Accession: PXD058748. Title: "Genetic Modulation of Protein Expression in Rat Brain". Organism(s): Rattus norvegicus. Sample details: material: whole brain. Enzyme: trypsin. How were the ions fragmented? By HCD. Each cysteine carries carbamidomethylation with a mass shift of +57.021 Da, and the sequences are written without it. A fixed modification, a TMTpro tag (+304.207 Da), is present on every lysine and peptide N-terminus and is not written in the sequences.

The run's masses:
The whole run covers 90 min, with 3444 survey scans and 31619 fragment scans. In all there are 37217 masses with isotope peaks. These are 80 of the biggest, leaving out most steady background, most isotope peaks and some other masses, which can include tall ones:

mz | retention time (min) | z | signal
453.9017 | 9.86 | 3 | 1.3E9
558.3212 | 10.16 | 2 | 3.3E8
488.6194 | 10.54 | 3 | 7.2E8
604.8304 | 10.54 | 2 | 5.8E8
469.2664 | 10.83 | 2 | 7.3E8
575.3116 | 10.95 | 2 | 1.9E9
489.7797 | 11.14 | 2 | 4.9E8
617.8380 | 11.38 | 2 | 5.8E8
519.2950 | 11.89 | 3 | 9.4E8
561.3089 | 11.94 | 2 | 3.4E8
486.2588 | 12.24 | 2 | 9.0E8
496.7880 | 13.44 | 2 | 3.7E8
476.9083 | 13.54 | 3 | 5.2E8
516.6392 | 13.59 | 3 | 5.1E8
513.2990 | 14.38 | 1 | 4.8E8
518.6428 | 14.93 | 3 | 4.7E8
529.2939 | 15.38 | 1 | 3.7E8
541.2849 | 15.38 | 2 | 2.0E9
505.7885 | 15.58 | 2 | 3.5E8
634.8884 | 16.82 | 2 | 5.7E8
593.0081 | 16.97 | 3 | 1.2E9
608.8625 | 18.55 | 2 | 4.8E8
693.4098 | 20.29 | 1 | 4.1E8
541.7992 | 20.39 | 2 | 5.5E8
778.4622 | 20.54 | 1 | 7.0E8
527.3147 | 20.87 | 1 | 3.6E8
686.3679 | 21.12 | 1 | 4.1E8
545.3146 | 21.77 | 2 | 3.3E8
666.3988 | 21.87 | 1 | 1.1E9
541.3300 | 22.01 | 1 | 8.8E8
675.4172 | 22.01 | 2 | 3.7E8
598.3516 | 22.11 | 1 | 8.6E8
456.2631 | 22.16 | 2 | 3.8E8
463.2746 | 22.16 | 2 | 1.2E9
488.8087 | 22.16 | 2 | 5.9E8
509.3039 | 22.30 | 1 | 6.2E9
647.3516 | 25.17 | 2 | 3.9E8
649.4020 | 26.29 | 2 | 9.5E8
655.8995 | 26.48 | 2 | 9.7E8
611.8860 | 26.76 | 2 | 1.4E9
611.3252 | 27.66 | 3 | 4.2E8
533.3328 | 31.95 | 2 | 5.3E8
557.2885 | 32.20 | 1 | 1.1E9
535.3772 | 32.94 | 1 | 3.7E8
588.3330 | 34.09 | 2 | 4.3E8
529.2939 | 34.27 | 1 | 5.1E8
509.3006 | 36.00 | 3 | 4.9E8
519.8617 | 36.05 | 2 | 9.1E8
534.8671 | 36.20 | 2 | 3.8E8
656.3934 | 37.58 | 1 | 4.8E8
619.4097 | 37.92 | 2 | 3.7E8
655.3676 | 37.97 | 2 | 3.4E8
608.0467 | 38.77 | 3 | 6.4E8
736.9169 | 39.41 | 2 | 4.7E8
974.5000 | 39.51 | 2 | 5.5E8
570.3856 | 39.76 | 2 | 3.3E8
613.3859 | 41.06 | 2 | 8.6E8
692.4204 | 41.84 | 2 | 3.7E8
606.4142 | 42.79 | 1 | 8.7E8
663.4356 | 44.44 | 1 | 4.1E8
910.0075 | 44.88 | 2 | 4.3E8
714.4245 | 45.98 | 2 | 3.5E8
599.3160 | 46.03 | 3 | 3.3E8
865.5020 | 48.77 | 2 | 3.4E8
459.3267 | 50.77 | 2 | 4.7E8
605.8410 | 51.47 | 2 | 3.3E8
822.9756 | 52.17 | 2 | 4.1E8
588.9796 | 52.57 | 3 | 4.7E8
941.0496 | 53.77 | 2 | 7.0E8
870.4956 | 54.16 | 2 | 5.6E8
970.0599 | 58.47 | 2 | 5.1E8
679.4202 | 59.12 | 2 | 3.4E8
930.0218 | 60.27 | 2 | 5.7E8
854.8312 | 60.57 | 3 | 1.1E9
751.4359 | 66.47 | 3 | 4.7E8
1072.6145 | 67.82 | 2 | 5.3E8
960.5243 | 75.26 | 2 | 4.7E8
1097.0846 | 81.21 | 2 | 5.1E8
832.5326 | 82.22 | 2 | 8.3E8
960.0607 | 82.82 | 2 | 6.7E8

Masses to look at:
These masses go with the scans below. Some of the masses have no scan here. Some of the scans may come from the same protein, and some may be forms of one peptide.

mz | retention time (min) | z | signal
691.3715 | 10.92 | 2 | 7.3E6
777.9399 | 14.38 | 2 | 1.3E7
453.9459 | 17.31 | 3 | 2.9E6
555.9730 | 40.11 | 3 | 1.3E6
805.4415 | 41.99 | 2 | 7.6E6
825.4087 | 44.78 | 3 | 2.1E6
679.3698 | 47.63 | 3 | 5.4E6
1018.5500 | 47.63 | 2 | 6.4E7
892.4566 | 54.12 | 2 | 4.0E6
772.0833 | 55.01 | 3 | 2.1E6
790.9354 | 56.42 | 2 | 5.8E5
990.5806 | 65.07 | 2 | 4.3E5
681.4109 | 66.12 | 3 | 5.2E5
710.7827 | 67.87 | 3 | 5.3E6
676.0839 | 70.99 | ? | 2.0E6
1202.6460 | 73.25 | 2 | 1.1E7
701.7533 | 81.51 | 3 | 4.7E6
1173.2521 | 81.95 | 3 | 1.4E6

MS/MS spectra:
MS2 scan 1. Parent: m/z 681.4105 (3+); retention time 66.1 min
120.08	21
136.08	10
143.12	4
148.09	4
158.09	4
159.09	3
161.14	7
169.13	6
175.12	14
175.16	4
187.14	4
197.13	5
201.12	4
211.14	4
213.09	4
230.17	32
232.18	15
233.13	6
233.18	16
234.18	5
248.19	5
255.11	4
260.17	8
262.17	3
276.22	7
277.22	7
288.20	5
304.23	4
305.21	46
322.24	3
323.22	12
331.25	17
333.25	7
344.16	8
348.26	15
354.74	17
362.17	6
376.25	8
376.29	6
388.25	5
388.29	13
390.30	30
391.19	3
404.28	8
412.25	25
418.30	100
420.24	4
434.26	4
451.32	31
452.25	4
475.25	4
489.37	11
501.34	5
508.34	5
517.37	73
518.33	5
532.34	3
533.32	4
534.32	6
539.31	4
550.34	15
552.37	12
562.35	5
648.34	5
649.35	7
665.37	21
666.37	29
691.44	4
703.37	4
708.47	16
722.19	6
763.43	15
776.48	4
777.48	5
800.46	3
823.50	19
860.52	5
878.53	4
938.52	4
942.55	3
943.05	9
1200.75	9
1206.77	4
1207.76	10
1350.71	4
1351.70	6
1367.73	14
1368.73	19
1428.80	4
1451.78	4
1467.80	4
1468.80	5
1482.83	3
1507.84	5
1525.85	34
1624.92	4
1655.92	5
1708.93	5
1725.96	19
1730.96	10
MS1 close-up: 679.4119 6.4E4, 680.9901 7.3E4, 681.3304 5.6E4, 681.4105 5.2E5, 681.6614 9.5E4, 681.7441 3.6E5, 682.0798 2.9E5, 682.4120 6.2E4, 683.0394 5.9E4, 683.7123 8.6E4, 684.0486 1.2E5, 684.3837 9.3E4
Top hit: LVPYTLLDDRTK
Chance of being right: 99%
Peak labels:
| m/z | ion |
|---|---|
| 418.30 | b1 |
| 517.37 | b2 |
| 305.21 | whole tag |
| 1525.85 | y10 |
| 451.32 | y1 |
| 390.30 | a1 |
| 412.25 | y4^2+ |
| 823.50 | y4 |
| 354.74 | y3^2+ |
| 708.47 | y3 |
| 763.43 | y10^2+ |
| 552.37 | y2 |
| 489.37 | a2 |
| 136.08 | imm Y |
| 344.16 | int. PYT-H2O |
| 362.17 | int. PYT |
| 169.13 | int. VP-CO |
| 197.13 | int. VP |
| 777.48 | b4 |
| 860.52 | b5-H2O |
| 1507.84 | y10-H2O |
| 878.53 | b5 |
| 703.37 | int. PYTLLD |
| 1624.92 | y11 |
| 691.44 | y3-NH3 |
| 475.25 | int. PYTL |
| 1428.80 | y9 |
| 938.52 | y5 |

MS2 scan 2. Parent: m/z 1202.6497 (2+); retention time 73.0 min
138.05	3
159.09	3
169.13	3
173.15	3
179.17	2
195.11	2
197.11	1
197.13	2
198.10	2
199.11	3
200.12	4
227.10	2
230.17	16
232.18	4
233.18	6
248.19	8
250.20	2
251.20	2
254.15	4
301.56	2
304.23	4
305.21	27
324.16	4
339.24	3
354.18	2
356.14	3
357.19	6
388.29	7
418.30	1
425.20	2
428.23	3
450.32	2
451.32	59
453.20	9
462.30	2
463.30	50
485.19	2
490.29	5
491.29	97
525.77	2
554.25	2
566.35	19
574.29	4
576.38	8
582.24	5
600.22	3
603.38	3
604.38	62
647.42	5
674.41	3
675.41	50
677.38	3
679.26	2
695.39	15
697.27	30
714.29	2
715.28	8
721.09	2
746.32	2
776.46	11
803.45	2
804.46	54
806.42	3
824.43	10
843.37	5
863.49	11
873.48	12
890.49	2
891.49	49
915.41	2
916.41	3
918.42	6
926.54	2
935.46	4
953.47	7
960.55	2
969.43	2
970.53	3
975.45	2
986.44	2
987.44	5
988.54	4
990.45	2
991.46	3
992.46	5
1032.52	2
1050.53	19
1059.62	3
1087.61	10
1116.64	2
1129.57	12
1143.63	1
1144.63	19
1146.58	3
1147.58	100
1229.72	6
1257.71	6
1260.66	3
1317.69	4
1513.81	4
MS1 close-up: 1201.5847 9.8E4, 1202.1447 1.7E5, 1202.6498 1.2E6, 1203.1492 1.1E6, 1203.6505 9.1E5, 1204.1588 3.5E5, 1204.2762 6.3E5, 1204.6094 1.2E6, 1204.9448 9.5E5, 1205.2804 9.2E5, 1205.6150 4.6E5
Top hit: WLAESPVGLPPEEEDK
Chance of being right: 99%
Peak labels:
| m/z | ion |
|---|---|
| 1147.58 | y7 |
| 491.29 | b1 |
| 604.38 | b2 |
| 451.32 | y1 |
| 804.46 | b4 |
| 463.30 | a1 |
| 675.41 | b3 |
| 891.49 | b5 |
| 697.27 | int. PPEEED |
| 305.21 | whole tag |
| 566.35 | y2 |
| 1050.53 | y6 |
| 1144.63 | b8 |
| 695.39 | y3 |
| 873.48 | b5-H2O |
| 1129.57 | y7-H2O |
| 776.46 | a4 |
| 863.49 | a5 |
| 824.43 | y4 |
| 1087.61 | b7 |
| 453.20 | int. PPEE |
| 576.38 | a2 |
| 953.47 | y5 |
| 1257.71 | b9 |
| 1229.72 | a9 |
| 582.24 | int. PPEEE |
| 647.42 | a3 |
| 324.16 | int. PPE |
| 1317.69 | y9 |
| 935.46 | y5-H2O |
| 1513.81 | y11 |
| 988.54 | b6 |
| 254.15 | int. PVG |
| 806.42 | y4-H2O |
| 1059.62 | a7 |
| 600.22 | int. PEEED |
| 169.13 | int. PV-CO |
| 356.14 | int. PEE |
| 677.38 | y3-H2O |
| 970.53 | b6-H2O |
| 159.09 | imm W |
| 199.11 | int. PE-CO |
| 1260.66 | y8 |
| 227.10 | int. PE |
| 1032.52 | y6-H2O |
| 197.13 | int. PV |
| 485.19 | int. PEEE |
| 195.11 | int. PP |
| 960.55 | a6 |
| 1116.64 | a8 |

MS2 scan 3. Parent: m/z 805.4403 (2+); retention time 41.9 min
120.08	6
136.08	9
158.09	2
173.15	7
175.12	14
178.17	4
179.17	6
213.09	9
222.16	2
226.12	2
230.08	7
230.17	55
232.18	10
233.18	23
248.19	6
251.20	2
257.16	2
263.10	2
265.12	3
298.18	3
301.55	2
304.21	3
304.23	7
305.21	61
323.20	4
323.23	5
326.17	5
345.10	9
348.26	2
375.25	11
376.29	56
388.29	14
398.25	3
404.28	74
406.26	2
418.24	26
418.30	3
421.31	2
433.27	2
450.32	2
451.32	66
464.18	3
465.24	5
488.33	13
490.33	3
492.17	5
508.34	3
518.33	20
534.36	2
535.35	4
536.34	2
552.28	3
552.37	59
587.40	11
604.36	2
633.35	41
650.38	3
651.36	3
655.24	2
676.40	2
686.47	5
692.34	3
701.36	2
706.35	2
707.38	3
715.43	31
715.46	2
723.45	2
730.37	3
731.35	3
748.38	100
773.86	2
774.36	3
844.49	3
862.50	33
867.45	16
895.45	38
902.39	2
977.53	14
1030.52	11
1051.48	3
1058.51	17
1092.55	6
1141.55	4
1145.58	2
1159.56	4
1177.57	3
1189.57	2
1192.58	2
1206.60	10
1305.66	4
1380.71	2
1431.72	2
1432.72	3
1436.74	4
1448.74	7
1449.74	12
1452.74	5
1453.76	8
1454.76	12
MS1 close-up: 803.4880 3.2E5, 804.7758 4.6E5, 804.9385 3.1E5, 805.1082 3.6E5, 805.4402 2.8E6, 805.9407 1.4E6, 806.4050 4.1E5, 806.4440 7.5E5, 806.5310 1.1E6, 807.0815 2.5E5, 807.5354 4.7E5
Top hit: VNDDFYTK
Chance of being right: 99%
Peak labels:
| m/z | ion |
|---|---|
| 748.38 | b4 |
| 404.28 | b1 |
| 451.32 | y1 |
| 305.21 | whole tag |
| 552.37 | y2 |
| 376.29 | a1 |
| 633.35 | b3 |
| 895.45 | b5 |
| 862.50 | y4 |
| 715.43 | y3 |
| 518.33 | b2 |
| 1058.51 | b6 |
| 867.45 | a5 |
| 977.53 | y5 |
| 1030.52 | a6 |
| 1206.60 | y7 |
| 345.10 | int. NDD |
| 136.08 | imm Y |
| 230.08 | int. ND |
| 1092.55 | y6 |
| 120.08 | imm F |
| 492.17 | int. NDDF |
| 1159.56 | b7 |
| 1141.55 | b7-H2O |
| 844.49 | y4-H2O |
| 731.35 | b4-NH3 |
| 265.12 | int. YT |
| 490.33 | a2 |
| 730.37 | b4-H2O |
| 1189.57 | y7-NH3 |
| 263.10 | int. DF |
| 534.36 | y2-H2O |

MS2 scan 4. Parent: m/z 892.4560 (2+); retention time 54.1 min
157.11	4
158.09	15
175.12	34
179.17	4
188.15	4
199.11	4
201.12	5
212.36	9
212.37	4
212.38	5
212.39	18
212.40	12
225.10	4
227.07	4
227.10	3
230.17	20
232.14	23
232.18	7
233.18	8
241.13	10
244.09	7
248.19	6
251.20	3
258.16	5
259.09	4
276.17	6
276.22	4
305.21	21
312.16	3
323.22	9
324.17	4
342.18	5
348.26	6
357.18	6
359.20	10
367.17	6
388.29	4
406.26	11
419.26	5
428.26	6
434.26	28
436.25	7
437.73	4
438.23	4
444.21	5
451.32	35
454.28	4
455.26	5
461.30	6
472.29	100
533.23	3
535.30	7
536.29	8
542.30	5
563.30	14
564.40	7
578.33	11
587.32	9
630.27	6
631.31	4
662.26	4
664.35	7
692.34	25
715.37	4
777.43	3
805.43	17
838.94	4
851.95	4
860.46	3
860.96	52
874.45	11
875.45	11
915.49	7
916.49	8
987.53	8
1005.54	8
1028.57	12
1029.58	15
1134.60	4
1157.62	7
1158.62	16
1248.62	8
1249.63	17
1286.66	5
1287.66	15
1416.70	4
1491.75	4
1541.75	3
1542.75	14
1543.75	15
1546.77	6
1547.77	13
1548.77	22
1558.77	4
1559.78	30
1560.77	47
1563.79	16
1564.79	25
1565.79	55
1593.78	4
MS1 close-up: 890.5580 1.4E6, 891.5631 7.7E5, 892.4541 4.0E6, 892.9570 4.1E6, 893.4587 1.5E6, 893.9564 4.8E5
Top hit: EEELSLQDITM[+15.9949]R
Chance of being right: 98%
Peak labels:
| m/z | ion |
|---|---|
| 472.29 | y4-CH4SO |
| 175.12 | y1 |
| 434.26 | b1 |
| 692.34 | b3 |
| 305.21 | whole tag |
| 805.43 | b4 |
| 158.09 | y1-NH3 |
| 1029.58 | y9-CH4SO isotope |
| 563.30 | b2 |
| 1028.57 | y9-CH4SO |
| 875.45 | b5-H2O isotope |
| 406.26 | a1 |
| 874.45 | b5-H2O |
| 359.20 | y3-CH4SO |
| 587.32 | y5-CH4SO |
| 987.53 | b6-H2O |
| 1248.62 | b8 |
| 916.49 | y8-CH4SO isotope |
| 1005.54 | b6 |
| 536.29 | y4 |
| 664.35 | a3 |
| 1157.62 | y10-CH4SO |
| 915.49 | y8-CH4SO |
| 535.30 | a2 |
| 258.16 | y2-CH4SO |
| 1286.66 | y11-CH4SO |
| 438.23 | y7-H2O^2+ isotope |
| 715.37 | y6-CH4SO |
| 437.73 | y7-H2O^2+ |
| 157.11 | y1-H2O |
| 777.43 | a4 |
| 860.46 | p-CH4SO^2+ |

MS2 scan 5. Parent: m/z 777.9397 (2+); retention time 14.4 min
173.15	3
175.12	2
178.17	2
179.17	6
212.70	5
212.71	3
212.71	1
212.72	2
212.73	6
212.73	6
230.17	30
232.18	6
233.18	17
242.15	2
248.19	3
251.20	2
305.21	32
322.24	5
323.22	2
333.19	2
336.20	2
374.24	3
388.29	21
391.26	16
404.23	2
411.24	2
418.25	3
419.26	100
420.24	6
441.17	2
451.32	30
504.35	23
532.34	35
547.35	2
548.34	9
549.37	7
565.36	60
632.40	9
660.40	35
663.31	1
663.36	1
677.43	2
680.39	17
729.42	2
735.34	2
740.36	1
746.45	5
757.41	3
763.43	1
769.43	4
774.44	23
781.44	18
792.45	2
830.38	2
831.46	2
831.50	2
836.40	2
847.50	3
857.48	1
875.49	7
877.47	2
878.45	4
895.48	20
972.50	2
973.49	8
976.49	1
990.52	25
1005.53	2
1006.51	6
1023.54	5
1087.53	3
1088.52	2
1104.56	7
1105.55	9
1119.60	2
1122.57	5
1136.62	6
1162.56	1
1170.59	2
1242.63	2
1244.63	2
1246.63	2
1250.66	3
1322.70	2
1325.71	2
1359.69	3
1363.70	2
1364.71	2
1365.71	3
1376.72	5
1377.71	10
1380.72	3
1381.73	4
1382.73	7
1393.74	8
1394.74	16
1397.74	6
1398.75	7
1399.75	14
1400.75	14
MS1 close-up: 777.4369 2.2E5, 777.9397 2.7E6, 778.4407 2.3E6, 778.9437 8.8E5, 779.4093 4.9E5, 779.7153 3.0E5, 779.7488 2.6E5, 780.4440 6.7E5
Top hit: NLQNTDNK
Chance of being right: 99%
Peak labels:
| m/z | ion |
|---|---|
| 419.26 | b1 |
| 565.36 | y2 |
| 660.40 | b3 |
| 532.34 | b2 |
| 305.21 | whole tag |
| 451.32 | y1 |
| 990.52 | b6 |
| 774.44 | b4 |
| 504.35 | a2 |
| 895.48 | y5 |
| 781.44 | y4 |
| 680.39 | y3 |
| 391.26 | a1 |
| 632.40 | a3 |
| 548.34 | y2-NH3 |
| 973.49 | b6-NH3 |
| 1104.56 | b7 |
| 875.49 | b5 |
| 1006.51 | y6-NH3 |
| 1136.62 | y7 |
| 1023.54 | y6 |
| 746.45 | a4 |
| 878.45 | y5-NH3 |
| 769.43 | p-NH3^2+ |
| 1087.53 | b7-NH3 |
| 847.50 | a5 |
| 757.41 | b4-NH3 |
| 1005.53 | y6-H2O |
| 972.50 | b6-H2O |
| 242.15 | int. LQ |
| 1119.60 | y7-NH3 |
| 877.47 | y5-H2O |
| 547.35 | y2-H2O |
| 857.48 | b5-H2O |
| 663.36 | y3-NH3 |
| 763.43 | y4-H2O |

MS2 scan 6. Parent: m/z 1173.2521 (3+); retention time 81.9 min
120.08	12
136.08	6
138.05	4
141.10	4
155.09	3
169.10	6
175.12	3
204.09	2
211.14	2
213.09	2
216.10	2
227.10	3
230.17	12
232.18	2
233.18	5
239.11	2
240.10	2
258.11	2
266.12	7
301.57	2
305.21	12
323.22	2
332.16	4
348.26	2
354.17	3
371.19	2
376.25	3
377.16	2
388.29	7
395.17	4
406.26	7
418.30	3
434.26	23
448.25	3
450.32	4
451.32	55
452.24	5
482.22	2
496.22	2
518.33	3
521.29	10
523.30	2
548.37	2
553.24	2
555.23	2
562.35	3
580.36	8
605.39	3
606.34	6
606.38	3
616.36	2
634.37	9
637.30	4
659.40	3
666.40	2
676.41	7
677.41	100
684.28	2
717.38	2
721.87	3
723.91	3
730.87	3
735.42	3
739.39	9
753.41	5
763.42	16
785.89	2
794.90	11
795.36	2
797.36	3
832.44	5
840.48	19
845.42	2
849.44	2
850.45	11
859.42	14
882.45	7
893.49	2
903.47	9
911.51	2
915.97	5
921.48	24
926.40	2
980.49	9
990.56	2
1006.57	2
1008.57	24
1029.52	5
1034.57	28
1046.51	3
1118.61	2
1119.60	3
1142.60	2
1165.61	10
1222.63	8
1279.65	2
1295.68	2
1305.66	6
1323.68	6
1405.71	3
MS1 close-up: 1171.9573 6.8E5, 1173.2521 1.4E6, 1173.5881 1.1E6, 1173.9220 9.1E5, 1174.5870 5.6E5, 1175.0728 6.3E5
Top hit: ESLESALMGTHQELEMFGSQPAYPEK
Chance of being right: 99%
Peak labels:
| m/z | ion |
|---|---|
| 677.41 | y3 |
| 451.32 | y1 |
| 1034.57 | b7 |
| 1008.57 | y6 |
| 921.48 | b6 |
| 434.26 | b1 |
| 840.48 | y4 |
| 763.42 | b4 |
| 859.42 | b13^2+ |
| 120.08 | imm F |
| 305.21 | whole tag |
| 794.90 | b12^2+ |
| 850.45 | b5 |
| 521.29 | b2 |
| 1165.61 | b8 |
| 903.47 | b6-H2O |
| 634.37 | b3 |
| 980.49 | b15^2+ |
| 1222.63 | b9 |
| 580.36 | y2 |
| 266.12 | int. HQ |
| 406.26 | a1 |
| 1323.68 | b10 |
| 1305.66 | b10-H2O |
| 169.10 | int. PA |
| 136.08 | imm Y |
| 832.44 | b5-H2O |
| 915.97 | b14^2+ |
| 332.16 | int. PAY |
| 395.17 | int. HQE |
| 141.10 | int. PA-CO |
| 562.35 | y2-H2O |
| 721.87 | b11-H2O^2+ |
| 735.42 | a4 |
| 730.87 | b11^2+ |
| 227.10 | int. PE |
| 1119.60 | y7-NH3 |
| 606.38 | a3 |
| 659.40 | y3-H2O |
| 616.36 | b3-H2O |
| 1006.57 | a7 |
| 216.10 | int. SQ |
| 1295.68 | a10 |
| 990.56 | y6-H2O |
| 377.16 | int. HQE-H2O |
| 371.19 | int. QEL |
| 258.11 | int. QE |
| 1118.61 | y7-H2O |
| 785.89 | b12-H2O^2+ |
| 239.11 | int. TH |
| 893.49 | a6 |
| 240.10 | int. QE-H2O |
| 496.22 | int. THQE |
| 911.51 | y5 |

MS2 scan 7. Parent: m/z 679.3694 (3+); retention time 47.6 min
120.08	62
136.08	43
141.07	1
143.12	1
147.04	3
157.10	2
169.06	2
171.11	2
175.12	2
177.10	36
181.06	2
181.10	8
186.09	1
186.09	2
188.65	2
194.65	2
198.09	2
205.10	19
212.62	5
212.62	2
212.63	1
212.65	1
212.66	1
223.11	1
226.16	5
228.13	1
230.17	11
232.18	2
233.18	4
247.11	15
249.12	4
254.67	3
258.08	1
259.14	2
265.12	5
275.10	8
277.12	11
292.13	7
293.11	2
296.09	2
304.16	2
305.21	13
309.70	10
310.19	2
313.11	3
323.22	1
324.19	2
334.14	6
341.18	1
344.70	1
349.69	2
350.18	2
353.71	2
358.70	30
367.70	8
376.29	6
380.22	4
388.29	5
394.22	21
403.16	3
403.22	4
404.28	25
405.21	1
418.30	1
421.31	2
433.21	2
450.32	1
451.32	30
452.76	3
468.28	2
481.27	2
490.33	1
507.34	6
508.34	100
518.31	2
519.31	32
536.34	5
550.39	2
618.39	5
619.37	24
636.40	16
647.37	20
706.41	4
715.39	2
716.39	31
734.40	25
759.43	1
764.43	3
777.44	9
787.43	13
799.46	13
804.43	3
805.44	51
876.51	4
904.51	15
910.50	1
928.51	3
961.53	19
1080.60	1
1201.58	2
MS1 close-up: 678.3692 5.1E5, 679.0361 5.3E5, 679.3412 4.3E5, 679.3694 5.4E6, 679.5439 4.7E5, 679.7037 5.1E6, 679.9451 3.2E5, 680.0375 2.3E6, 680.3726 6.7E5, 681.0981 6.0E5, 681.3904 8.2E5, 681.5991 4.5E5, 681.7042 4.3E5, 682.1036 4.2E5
Top hit: VDQSAVGFEYQGK
Chance of being right: 99%
Peak labels:
| m/z | ion |
|---|---|
| 508.34 | y2 |
| 120.08 | imm F |
| 805.44 | b5 |
| 136.08 | imm Y |
| 177.10 | int. GF-CO |
| 519.31 | b2 |
| 716.39 | b4-H2O |
| 451.32 | y1 |
| 734.40 | b4 |
| 404.28 | b1 |
| 619.37 | a3 |
| 647.37 | b3 |
| 205.10 | int. GF |
| 961.53 | b7 |
| 636.40 | y3 |
| 904.51 | b6 |
| 787.43 | b5-H2O |
| 305.21 | whole tag |
| 799.46 | y4 |
| 277.12 | int. FE |
| 777.44 | a5 |
| 275.10 | int. EY-H2O |
| 292.13 | int. YQ |
| 376.29 | a1 |
| 334.14 | int. GFE |
| 226.16 | y1^2+ |
| 265.12 | int. EY-CO |
| 618.39 | y3-H2O |
| 876.51 | a6 |
| 249.12 | int. FE-CO |
| 706.41 | a4 |
| 928.51 | y5 |
| 254.67 | y2^2+ |
| 157.10 | int. VG |
| 293.11 | int. EY |
| 304.16 | int. VGF |
| 433.21 | int. VGFE |
| 310.19 | y3-NH3^2+ |
| 171.11 | int. AV |
| 490.33 | y2-H2O |
| 186.09 | int. QG |
| 228.13 | int. AVG |
| 910.50 | y5-H2O |
| 143.12 | int. AV-CO |

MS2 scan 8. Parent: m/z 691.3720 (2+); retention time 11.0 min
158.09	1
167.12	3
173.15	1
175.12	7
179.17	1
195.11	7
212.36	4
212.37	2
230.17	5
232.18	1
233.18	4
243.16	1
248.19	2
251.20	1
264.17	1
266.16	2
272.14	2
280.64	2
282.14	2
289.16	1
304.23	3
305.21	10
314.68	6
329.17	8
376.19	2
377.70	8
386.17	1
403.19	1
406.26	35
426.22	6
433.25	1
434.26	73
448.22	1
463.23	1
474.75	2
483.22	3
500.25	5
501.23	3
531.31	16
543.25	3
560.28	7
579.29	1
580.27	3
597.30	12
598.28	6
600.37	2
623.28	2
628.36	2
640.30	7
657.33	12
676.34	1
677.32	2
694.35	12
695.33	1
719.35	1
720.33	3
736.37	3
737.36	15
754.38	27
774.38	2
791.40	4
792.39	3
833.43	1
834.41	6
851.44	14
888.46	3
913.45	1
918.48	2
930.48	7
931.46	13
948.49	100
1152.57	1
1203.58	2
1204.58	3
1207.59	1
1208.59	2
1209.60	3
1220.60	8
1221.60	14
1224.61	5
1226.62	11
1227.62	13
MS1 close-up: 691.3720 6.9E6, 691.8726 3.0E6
Top hit: EPPPPPSSNR
Chance of being right: 99%
Peak labels:
| m/z | ion |
|---|---|
| 948.49 | y9 |
| 434.26 | b1 |
| 406.26 | a1 |
| 754.38 | y7 |
| 531.31 | b2 |
| 737.36 | y7-NH3 |
| 851.44 | y8 |
| 931.46 | y9-NH3 |
| 657.33 | y6 |
| 305.21 | whole tag |
| 329.17 | y6^2+ |
| 377.70 | y7^2+ |
| 930.48 | y9-H2O |
| 640.30 | y6-NH3 |
| 560.28 | y5 |
| 175.12 | y1 |
| 195.11 | int. PP |
| 834.41 | y8-NH3 |
| 426.22 | y8^2+ |
| 580.27 | int. PPPSSN |
| 483.22 | int. PPSSN |
| 167.12 | int. PP-CO |
| 736.37 | y7-H2O |
| 543.25 | y5-NH3 |
| 376.19 | y3 |
| 628.36 | b3 |
| 282.14 | int. PPS |
| 474.75 | y9^2+ |
| 272.14 | y2-NH3 |
| 280.64 | y5^2+ |
| 600.37 | a3 |
| 158.09 | y1-NH3 |
| 833.43 | y8-H2O |
| 289.16 | y2 |
| 463.23 | y4 |
| 386.17 | int. PSSN |

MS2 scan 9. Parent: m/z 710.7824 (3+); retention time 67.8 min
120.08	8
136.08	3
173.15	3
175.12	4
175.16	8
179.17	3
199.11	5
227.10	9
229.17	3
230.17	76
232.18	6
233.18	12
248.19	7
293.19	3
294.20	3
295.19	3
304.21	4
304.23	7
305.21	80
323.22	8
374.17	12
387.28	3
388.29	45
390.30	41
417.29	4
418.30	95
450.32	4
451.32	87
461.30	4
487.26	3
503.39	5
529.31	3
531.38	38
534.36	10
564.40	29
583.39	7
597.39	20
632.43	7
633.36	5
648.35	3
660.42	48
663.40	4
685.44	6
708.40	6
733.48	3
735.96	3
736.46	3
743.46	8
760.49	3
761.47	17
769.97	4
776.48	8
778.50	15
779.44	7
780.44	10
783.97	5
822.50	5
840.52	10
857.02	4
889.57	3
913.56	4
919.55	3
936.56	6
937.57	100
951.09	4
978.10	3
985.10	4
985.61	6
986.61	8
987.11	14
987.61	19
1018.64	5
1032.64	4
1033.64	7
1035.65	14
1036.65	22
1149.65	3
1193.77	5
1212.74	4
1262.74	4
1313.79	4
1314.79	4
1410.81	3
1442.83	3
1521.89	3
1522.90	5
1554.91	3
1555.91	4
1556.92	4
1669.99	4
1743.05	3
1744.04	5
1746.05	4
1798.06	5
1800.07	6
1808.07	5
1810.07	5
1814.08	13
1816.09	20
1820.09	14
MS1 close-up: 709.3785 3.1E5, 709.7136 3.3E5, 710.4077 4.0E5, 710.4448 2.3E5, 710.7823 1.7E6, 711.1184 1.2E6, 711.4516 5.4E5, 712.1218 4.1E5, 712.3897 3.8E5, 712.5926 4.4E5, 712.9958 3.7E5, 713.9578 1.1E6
Top hit: LLETKPEFLK
Chance of being right: 99%
Peak labels:
| m/z | ion |
|---|---|
| 937.57 | y5 |
| 418.30 | b1 |
| 451.32 | y1 |
| 305.21 | whole tag |
| 660.42 | b3 |
| 390.30 | a1 |
| 531.38 | b2 |
| 564.40 | y2 |
| 597.39 | b5^2+ |
| 761.47 | b4 |
| 374.17 | int. PEF |
| 840.52 | y4 |
| 534.36 | int. TK |
| 227.10 | int. PE |
| 776.48 | int. LETK |
| 120.08 | imm F |
| 743.46 | b4-H2O |
| 632.43 | a3 |
| 685.44 | y6^2+ |
| 783.97 | b8^2+ |
| 1193.77 | b5 |
| 822.50 | y4-H2O |
| 199.11 | int. PE-CO |
| 503.39 | a2 |
| 857.02 | y9^2+ |
| 663.40 | int. ETK |
| 736.46 | y7^2+ isotope |
| 919.55 | y5-H2O |
| 733.48 | a4 |
| 487.26 | int. PEFL |
| 735.96 | y7^2+ |

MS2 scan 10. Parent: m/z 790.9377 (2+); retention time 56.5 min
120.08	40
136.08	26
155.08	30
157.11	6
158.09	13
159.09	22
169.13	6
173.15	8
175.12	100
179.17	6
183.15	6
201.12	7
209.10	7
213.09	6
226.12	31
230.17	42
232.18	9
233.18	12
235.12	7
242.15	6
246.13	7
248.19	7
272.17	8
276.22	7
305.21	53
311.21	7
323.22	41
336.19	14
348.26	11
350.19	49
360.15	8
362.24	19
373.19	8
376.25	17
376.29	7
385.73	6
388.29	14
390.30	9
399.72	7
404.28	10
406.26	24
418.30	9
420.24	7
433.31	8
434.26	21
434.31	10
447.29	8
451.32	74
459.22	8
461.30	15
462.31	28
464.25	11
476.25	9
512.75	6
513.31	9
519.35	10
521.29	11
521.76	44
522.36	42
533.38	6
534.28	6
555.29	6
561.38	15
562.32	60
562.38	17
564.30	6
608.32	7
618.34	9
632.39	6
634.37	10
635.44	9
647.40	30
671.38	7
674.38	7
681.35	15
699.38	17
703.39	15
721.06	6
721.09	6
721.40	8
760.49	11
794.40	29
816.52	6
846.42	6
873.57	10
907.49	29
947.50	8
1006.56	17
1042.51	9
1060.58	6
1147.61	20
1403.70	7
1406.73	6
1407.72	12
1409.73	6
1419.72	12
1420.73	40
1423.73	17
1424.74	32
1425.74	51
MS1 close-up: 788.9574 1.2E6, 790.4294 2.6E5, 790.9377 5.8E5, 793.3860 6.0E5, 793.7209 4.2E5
Top hit: ESLCLVVVSDR
Chance of being right: 99%
Peak labels:
| m/z | ion |
|---|---|
| 175.12 | y1 |
| 305.21 | whole tag |
| 794.40 | b4 |
| 907.49 | b5 |
| 406.26 | a1 |
| 434.26 | b1 |
| 1147.61 | y10 |
| 1006.56 | b6 |
| 158.09 | y1-NH3 |
| 521.29 | b2 |
| 634.37 | b3 |
| 476.25 | y4 |
| 373.19 | int. CLV |
| 947.50 | y8 |
| 459.22 | y4-NH3 |
| 360.15 | y3-NH3 |
| 674.38 | y6 |
| 1060.58 | y9 |
| 157.11 | y1-H2O |
| 385.73 | y7-NH3^2+ |

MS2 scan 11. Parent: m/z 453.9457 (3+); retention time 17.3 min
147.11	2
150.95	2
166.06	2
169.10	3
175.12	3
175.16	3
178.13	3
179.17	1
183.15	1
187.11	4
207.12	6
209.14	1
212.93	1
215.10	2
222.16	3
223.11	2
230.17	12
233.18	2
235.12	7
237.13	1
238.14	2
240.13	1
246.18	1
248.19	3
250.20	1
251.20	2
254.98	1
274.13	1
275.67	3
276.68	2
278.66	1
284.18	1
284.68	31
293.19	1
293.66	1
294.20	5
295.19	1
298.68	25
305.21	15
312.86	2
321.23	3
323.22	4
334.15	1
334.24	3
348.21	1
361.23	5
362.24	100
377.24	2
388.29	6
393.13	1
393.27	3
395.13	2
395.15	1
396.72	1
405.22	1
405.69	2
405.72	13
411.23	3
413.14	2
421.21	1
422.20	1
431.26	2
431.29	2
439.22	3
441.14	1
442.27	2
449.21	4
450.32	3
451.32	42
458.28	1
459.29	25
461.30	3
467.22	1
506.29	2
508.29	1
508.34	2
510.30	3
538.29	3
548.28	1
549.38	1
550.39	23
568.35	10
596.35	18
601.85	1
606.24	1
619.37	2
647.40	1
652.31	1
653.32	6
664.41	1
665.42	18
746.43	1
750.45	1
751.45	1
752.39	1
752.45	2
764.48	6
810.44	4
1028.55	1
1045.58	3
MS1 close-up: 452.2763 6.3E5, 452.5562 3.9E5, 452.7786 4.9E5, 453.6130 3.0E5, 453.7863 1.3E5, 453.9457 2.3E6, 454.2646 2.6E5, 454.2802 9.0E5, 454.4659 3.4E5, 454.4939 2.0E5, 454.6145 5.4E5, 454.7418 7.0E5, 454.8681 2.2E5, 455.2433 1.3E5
Top hit: GPHVDVK
Chance of being right: 99%
Peak labels:
| m/z | ion |
|---|---|
| 362.24 | b1 |
| 451.32 | y1 |
| 298.68 | b3^2+ |
| 459.29 | b2 |
| 550.39 | y2 |
| 596.35 | b3 |
| 665.42 | y3 |
| 305.21 | whole tag |
| 405.72 | b5^2+ |
| 568.35 | a3 |
| 235.12 | int. PH |
| 207.12 | int. PH-CO |
| 764.48 | y4 |
| 810.44 | b5 |
| 187.11 | int. VD-CO |
| 449.21 | int. PHVD |
| 334.24 | a1 |
| 431.29 | a2 |
| 215.10 | int. VD |
| 442.27 | y5-H2O^2+ |
| 647.40 | y3-H2O |
| 396.72 | b5-H2O^2+ |
| 237.13 | int. HV |
| 348.21 | b4^2+ |
| 209.14 | int. HV-CO |
| 548.28 | int. PHVDV |

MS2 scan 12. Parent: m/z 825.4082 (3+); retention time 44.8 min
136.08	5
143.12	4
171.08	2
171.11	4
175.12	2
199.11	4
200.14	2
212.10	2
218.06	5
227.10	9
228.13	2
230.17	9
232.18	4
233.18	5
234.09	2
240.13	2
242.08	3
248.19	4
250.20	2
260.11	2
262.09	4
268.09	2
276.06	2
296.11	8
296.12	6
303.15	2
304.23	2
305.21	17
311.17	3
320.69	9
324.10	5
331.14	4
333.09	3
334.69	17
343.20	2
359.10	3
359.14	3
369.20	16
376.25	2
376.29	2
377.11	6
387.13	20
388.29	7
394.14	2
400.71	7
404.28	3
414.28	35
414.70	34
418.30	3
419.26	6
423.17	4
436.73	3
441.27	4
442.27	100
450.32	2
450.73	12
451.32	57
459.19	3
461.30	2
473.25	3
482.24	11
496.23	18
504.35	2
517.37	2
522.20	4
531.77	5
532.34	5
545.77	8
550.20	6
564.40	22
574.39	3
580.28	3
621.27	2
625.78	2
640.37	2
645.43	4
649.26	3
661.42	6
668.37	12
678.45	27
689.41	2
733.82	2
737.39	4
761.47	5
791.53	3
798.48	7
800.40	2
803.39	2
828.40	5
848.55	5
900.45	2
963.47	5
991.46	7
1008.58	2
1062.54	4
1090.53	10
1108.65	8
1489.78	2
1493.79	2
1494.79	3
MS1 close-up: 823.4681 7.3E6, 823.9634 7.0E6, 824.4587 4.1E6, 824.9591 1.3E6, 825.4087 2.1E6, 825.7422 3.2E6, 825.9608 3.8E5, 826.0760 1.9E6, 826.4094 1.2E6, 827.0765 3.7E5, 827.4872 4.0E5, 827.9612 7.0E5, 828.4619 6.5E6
Top hit: HPECYVCTDCGINLK
Chance of being right: 99%
Peak labels:
| m/z | ion |
|---|---|
| 442.27 | b1 |
| 451.32 | y1 |
| 414.28 | a1 |
| 414.70 | b4^2+ |
| 678.45 | y3 |
| 564.40 | y2 |
| 387.13 | int. PEC |
| 496.23 | b5^2+ |
| 305.21 | whole tag |
| 334.69 | b3^2+ |
| 668.37 | b3 |
| 1090.53 | b6 |
| 227.10 | int. PE |
| 296.11 | int. CY-CO |
| 545.77 | b6^2+ |
| 991.46 | b5 |
| 377.11 | int. CTD |
| 661.42 | y3-NH3 |
| 550.20 | int. PECY |
| 848.55 | y5 |
| 136.08 | imm Y |
| 828.40 | b4 |
| 218.06 | int. CG |
| 963.47 | a5 |
| 324.10 | int. CY |
| 423.17 | int. CYV |
| 199.11 | int. PE-CO |
| 331.14 | int. CGI |
| 262.09 | int. CT |
| 171.11 | int. GI |
| 1062.54 | a6 |
| 143.12 | int. GI-CO |
| 359.10 | int. CTD-H2O |
| 333.09 | int. DCG |
| 649.26 | int. PECYV |
| 791.53 | y4 |
| 800.40 | a4 |
| 200.14 | int. IN-CO |
| 276.06 | int. DC |
| 640.37 | a3 |
| 1008.58 | y6 |
| 228.13 | int. IN |
| 260.11 | int. VC |
| 625.78 | b7^2+ |
| 234.09 | int. CT-CO |
| 733.82 | b9^2+ |

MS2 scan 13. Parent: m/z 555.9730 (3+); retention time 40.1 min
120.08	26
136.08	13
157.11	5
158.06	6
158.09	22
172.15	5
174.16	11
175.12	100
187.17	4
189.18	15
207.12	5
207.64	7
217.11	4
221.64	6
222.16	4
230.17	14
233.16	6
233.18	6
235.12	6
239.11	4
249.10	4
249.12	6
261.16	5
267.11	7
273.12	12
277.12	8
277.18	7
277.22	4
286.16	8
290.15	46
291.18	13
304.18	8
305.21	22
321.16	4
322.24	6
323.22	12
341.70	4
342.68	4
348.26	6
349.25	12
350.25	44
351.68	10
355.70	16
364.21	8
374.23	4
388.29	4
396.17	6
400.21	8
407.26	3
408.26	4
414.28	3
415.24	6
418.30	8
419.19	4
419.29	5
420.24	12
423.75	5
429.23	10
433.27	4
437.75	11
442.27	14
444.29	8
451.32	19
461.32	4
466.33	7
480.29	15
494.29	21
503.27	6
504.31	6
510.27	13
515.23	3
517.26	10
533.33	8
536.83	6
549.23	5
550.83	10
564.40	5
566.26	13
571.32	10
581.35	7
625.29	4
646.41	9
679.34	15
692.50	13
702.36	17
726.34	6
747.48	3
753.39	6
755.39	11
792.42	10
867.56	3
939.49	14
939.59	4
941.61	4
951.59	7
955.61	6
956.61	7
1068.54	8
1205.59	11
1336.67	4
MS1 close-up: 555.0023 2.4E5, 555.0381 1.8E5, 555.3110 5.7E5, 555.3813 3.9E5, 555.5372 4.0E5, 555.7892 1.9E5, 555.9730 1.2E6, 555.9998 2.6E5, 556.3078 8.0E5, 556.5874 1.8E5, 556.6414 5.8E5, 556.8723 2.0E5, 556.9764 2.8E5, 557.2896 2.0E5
Top hit: RHEFLIFEDR
Chance of being right: 99%
Peak labels:
| m/z | ion |
|---|---|
| 175.12 | y1 |
| 290.15 | y2 |
| 120.08 | imm F |
| 305.21 | whole tag |
| 158.09 | y1-NH3 |
| 494.29 | b5^2+ |
| 355.70 | b3-NH3^2+ |
| 679.34 | y5 |
| 939.49 | y7 |
| 566.26 | y4 |
| 291.18 | b2-NH3^2+ |
| 273.12 | y2-NH3 |
| 437.75 | b4^2+ |
| 1205.59 | y9 |
| 792.42 | y6 |
| 429.23 | b4-NH3^2+ |
| 550.83 | b6^2+ |
| 364.21 | b3^2+ |
| 1068.54 | y8 |
| 581.35 | b2-NH3 |
| 549.23 | y4-NH3 |
| 157.11 | y1-H2O |
| 419.19 | y3 |
| 461.32 | b1 |

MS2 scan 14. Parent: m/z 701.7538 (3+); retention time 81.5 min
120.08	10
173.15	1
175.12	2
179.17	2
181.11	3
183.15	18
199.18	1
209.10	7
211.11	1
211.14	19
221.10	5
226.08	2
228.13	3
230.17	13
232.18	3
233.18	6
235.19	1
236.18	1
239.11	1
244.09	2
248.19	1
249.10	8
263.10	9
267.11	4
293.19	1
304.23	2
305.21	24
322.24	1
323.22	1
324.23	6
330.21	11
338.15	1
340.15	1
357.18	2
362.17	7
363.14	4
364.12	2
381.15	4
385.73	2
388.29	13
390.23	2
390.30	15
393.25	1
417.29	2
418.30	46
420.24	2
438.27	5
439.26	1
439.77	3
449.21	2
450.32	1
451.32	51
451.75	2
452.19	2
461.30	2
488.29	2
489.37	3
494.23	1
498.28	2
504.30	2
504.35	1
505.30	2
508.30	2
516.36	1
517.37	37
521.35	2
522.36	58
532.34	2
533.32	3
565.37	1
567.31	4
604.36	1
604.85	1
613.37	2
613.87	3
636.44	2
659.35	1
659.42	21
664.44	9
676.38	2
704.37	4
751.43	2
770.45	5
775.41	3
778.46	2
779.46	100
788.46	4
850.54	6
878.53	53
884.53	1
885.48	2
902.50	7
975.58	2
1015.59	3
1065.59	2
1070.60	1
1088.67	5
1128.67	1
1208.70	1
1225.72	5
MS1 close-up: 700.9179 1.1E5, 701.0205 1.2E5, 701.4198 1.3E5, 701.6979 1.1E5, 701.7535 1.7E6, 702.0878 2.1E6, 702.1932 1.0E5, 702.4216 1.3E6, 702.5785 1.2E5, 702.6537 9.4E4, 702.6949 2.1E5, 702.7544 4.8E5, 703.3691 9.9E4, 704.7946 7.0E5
Top hit: LVFDVPLLNEHAK
Chance of being right: 99%
Peak labels:
| m/z | ion |
|---|---|
| 779.46 | b4 |
| 522.36 | y2 |
| 878.53 | b5 |
| 451.32 | y1 |
| 418.30 | b1 |
| 517.37 | b2 |
| 305.21 | whole tag |
| 659.42 | y3 |
| 211.14 | int. PL |
| 183.15 | int. PL-CO |
| 390.30 | a1 |
| 330.21 | y3^2+ |
| 120.08 | imm F |
| 664.44 | b3 |
| 263.10 | int. FD |
| 249.10 | int. EH-H2O |
| 209.10 | int. HA |
| 902.50 | y5 |
| 362.17 | int. VFD |
| 850.54 | a5 |
| 324.23 | int. PLL |
| 1225.72 | y8 |
| 770.45 | y4-H2O |
| 438.27 | int. PLLN |
| 1088.67 | b7 |
| 567.31 | int. PLLNE |
| 363.14 | int. NEH-H2O |
| 267.11 | int. EH |
| 381.15 | int. NEH |
| 788.46 | y4 |
| 704.37 | int. PLLNEH |
| 228.13 | int. LN |
| 489.37 | a2 |
| 181.11 | int. HA-CO |
| 1015.59 | y6 |
| 975.58 | b6 |
| 244.09 | int. NE |
| 451.75 | y5^2+ |
| 508.30 | y6^2+ |
| 357.18 | int. LNE |
| 385.73 | y4-H2O^2+ |
| 226.08 | int. NE-H2O |
| 636.44 | a3 |
| 885.48 | y5-NH3 |
| 452.19 | int. NEHA |
| 613.37 | y8^2+ |
| 338.15 | int. EHA |
| 504.35 | y2-H2O |
| 1208.70 | y8-NH3 |
| 494.23 | int. LNEH |
| 604.36 | y8-H2O^2+ |
| 1128.67 | y7 |
| 604.85 | y8-NH3^2+ |
| 239.11 | int. EH-CO |

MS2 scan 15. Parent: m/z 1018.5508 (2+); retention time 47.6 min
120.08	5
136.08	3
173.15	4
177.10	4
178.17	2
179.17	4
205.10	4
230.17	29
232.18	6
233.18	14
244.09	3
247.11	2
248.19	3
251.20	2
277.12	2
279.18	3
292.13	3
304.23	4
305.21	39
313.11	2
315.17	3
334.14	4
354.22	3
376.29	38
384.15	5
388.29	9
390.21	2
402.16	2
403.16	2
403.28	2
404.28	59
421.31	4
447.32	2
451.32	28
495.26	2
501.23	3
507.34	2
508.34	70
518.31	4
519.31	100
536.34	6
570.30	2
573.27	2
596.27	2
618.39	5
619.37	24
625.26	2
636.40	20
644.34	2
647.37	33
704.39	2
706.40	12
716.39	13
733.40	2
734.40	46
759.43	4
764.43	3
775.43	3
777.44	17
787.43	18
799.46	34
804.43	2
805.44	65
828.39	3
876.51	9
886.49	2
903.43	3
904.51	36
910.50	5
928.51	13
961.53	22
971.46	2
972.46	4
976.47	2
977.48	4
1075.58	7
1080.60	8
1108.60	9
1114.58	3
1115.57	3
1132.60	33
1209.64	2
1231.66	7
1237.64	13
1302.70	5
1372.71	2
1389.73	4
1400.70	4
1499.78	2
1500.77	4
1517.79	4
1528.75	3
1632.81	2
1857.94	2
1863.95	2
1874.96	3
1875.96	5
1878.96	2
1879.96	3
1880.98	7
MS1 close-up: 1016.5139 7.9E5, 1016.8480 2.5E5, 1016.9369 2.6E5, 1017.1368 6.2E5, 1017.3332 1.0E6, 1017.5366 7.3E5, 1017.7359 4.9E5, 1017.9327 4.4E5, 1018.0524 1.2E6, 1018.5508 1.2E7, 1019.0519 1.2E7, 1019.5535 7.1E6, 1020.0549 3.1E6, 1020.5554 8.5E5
Same neutral mass as scan 7, at another charge and at about the same time. Recurring here: that scan's b5, b6, b7, y1, y2, y3, y4 and y5.
Top hit: VDQSAVGFEYQGK
Chance of being right: 99%
Peak labels:
| m/z | ion |
|---|---|
| 519.31 | b2 |
| 508.34 | y2 |
| 805.44 | b5 |
| 404.28 | b1 |
| 734.40 | b4 |
| 305.21 | whole tag |
| 376.29 | a1 |
| 904.51 | b6 |
| 799.46 | y4 |
| 647.37 | b3 |
| 1132.60 | y7 |
| 451.32 | y1 |
| 619.37 | a3 |
| 961.53 | b7 |
| 636.40 | y3 |
| 787.43 | b5-H2O |
| 777.44 | a5 |
| 716.39 | b4-H2O |
| 928.51 | y5 |
| 1237.64 | b9 |
| 706.40 | a4 |
| 876.51 | a6 |
| 1108.60 | b8 |
| 1080.60 | a8 |
| 1231.66 | y8 |
| 1075.58 | y6 |
| 1302.70 | y9 |
| 910.50 | y5-H2O |
| 120.08 | imm F |
| 618.39 | y3-H2O |
| 177.10 | int. GF-CO |
| 1400.70 | b10 |
| 1500.77 | y11-NH3 |
| 334.14 | int. GFE |
| 1389.73 | y10 |
| 1517.79 | y11 |
| 205.10 | int. GF |
| 244.09 | int. DQ |
| 315.17 | int. SAVG |
| 292.13 | int. YQ |
| 1528.75 | b11 |
| 1114.58 | y7-H2O |
| 1115.57 | y7-NH3 |
| 136.08 | imm Y |
| 277.12 | int. FE |
| 1372.71 | y10-NH3 |
| 1632.81 | y12 |
| 886.49 | b6-H2O |
| 1499.78 | y11-H2O |
| 1209.64 | a9 |
| 402.16 | int. DQSA |

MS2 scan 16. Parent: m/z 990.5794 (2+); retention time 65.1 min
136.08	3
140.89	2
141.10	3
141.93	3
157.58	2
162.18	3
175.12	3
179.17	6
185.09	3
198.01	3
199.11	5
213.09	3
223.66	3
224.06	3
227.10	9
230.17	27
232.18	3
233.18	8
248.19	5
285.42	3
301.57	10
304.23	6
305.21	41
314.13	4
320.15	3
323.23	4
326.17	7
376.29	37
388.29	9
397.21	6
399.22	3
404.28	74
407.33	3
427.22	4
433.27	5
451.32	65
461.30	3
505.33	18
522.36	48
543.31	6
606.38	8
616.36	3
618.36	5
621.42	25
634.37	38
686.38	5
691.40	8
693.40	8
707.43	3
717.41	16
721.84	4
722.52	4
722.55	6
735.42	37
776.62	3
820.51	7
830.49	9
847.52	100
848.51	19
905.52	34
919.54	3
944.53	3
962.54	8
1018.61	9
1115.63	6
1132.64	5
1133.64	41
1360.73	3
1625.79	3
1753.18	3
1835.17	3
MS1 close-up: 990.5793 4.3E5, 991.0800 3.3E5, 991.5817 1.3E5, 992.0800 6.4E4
Top hit: VTETLGLDPEVAK
Chance of being right: 99%
Peak labels:
| m/z | ion |
|---|---|
| 847.52 | y5 |
| 404.28 | b1 |
| 451.32 | y1 |
| 522.36 | y2 |
| 1133.64 | b8 |
| 305.21 | whole tag |
| 634.37 | b3 |
| 376.29 | a1 |
| 735.42 | b4 |
| 905.52 | b6 |
| 621.42 | y3 |
| 848.51 | b5 |
| 505.33 | b2 |
| 717.41 | b4-H2O |
| 1018.61 | b7 |
| 830.49 | b5-H2O |
| 227.10 | int. PE |
| 962.54 | y6 |
| 606.38 | a3 |
| 820.51 | a5 |
| 326.17 | int. LDP |
| 1115.63 | b8-H2O |
| 397.21 | int. PEVA |
| 199.11 | int. PE-CO |
| 1132.64 | y8 |
| 616.36 | b3-H2O |
| 707.43 | a4 |
| 213.09 | int. DP |
| 185.09 | int. DP-CO |
| 399.22 | int. LGLD |
| 944.53 | y6-H2O |

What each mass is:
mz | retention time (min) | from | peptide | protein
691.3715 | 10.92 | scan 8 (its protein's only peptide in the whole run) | EPPPPPSSNR | Ocrl (rests on one peptide)
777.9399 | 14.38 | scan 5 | NLQNTDNK | Bag2
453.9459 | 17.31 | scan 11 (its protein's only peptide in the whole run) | GPHVDVK | Ahnak2 (rests on one peptide)
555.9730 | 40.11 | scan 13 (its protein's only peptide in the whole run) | RHEFLIFEDR | Umps (rests on one peptide)
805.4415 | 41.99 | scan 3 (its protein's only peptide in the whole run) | VNDDFYTK | Shisa9 (rests on one peptide)
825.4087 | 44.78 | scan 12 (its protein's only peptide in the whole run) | HPECYVCTDCGINLK | Pdlim1 (rests on one peptide)
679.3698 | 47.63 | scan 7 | VDQSAVGFEYQGK | Cttn
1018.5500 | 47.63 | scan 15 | VDQSAVGFEYQGK | Cttn
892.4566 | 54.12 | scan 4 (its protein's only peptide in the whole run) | EEELSLQDITM[+15.9949]R | Wasf1 (rests on one peptide)
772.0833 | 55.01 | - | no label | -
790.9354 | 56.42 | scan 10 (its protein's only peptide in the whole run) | ESLCLVVVSDR | Stk11ip (rests on one peptide)
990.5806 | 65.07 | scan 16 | VTETLGLDPEVAK | Cntnap5a (or a close relative)
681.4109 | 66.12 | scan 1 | LVPYTLLDDRTK | Ryr2
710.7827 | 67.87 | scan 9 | LLETKPEFLK | Arhgap35
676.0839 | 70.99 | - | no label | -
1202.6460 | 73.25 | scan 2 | WLAESPVGLPPEEEDK | Map1a
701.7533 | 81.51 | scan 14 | LVFDVPLLNEHAK | Ryr2
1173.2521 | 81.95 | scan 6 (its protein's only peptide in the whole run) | ESLESALMGTHQELEMFGSQPAYPEK | Plekha6 (rests on one peptide)

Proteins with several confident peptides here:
- Scans 1 and 14: 2 peptides of Ryanodine receptor 2 (Ryr2, B0LPN4). These scans cover residues 1025-1036 and 2584-2596 of its 4955 residues.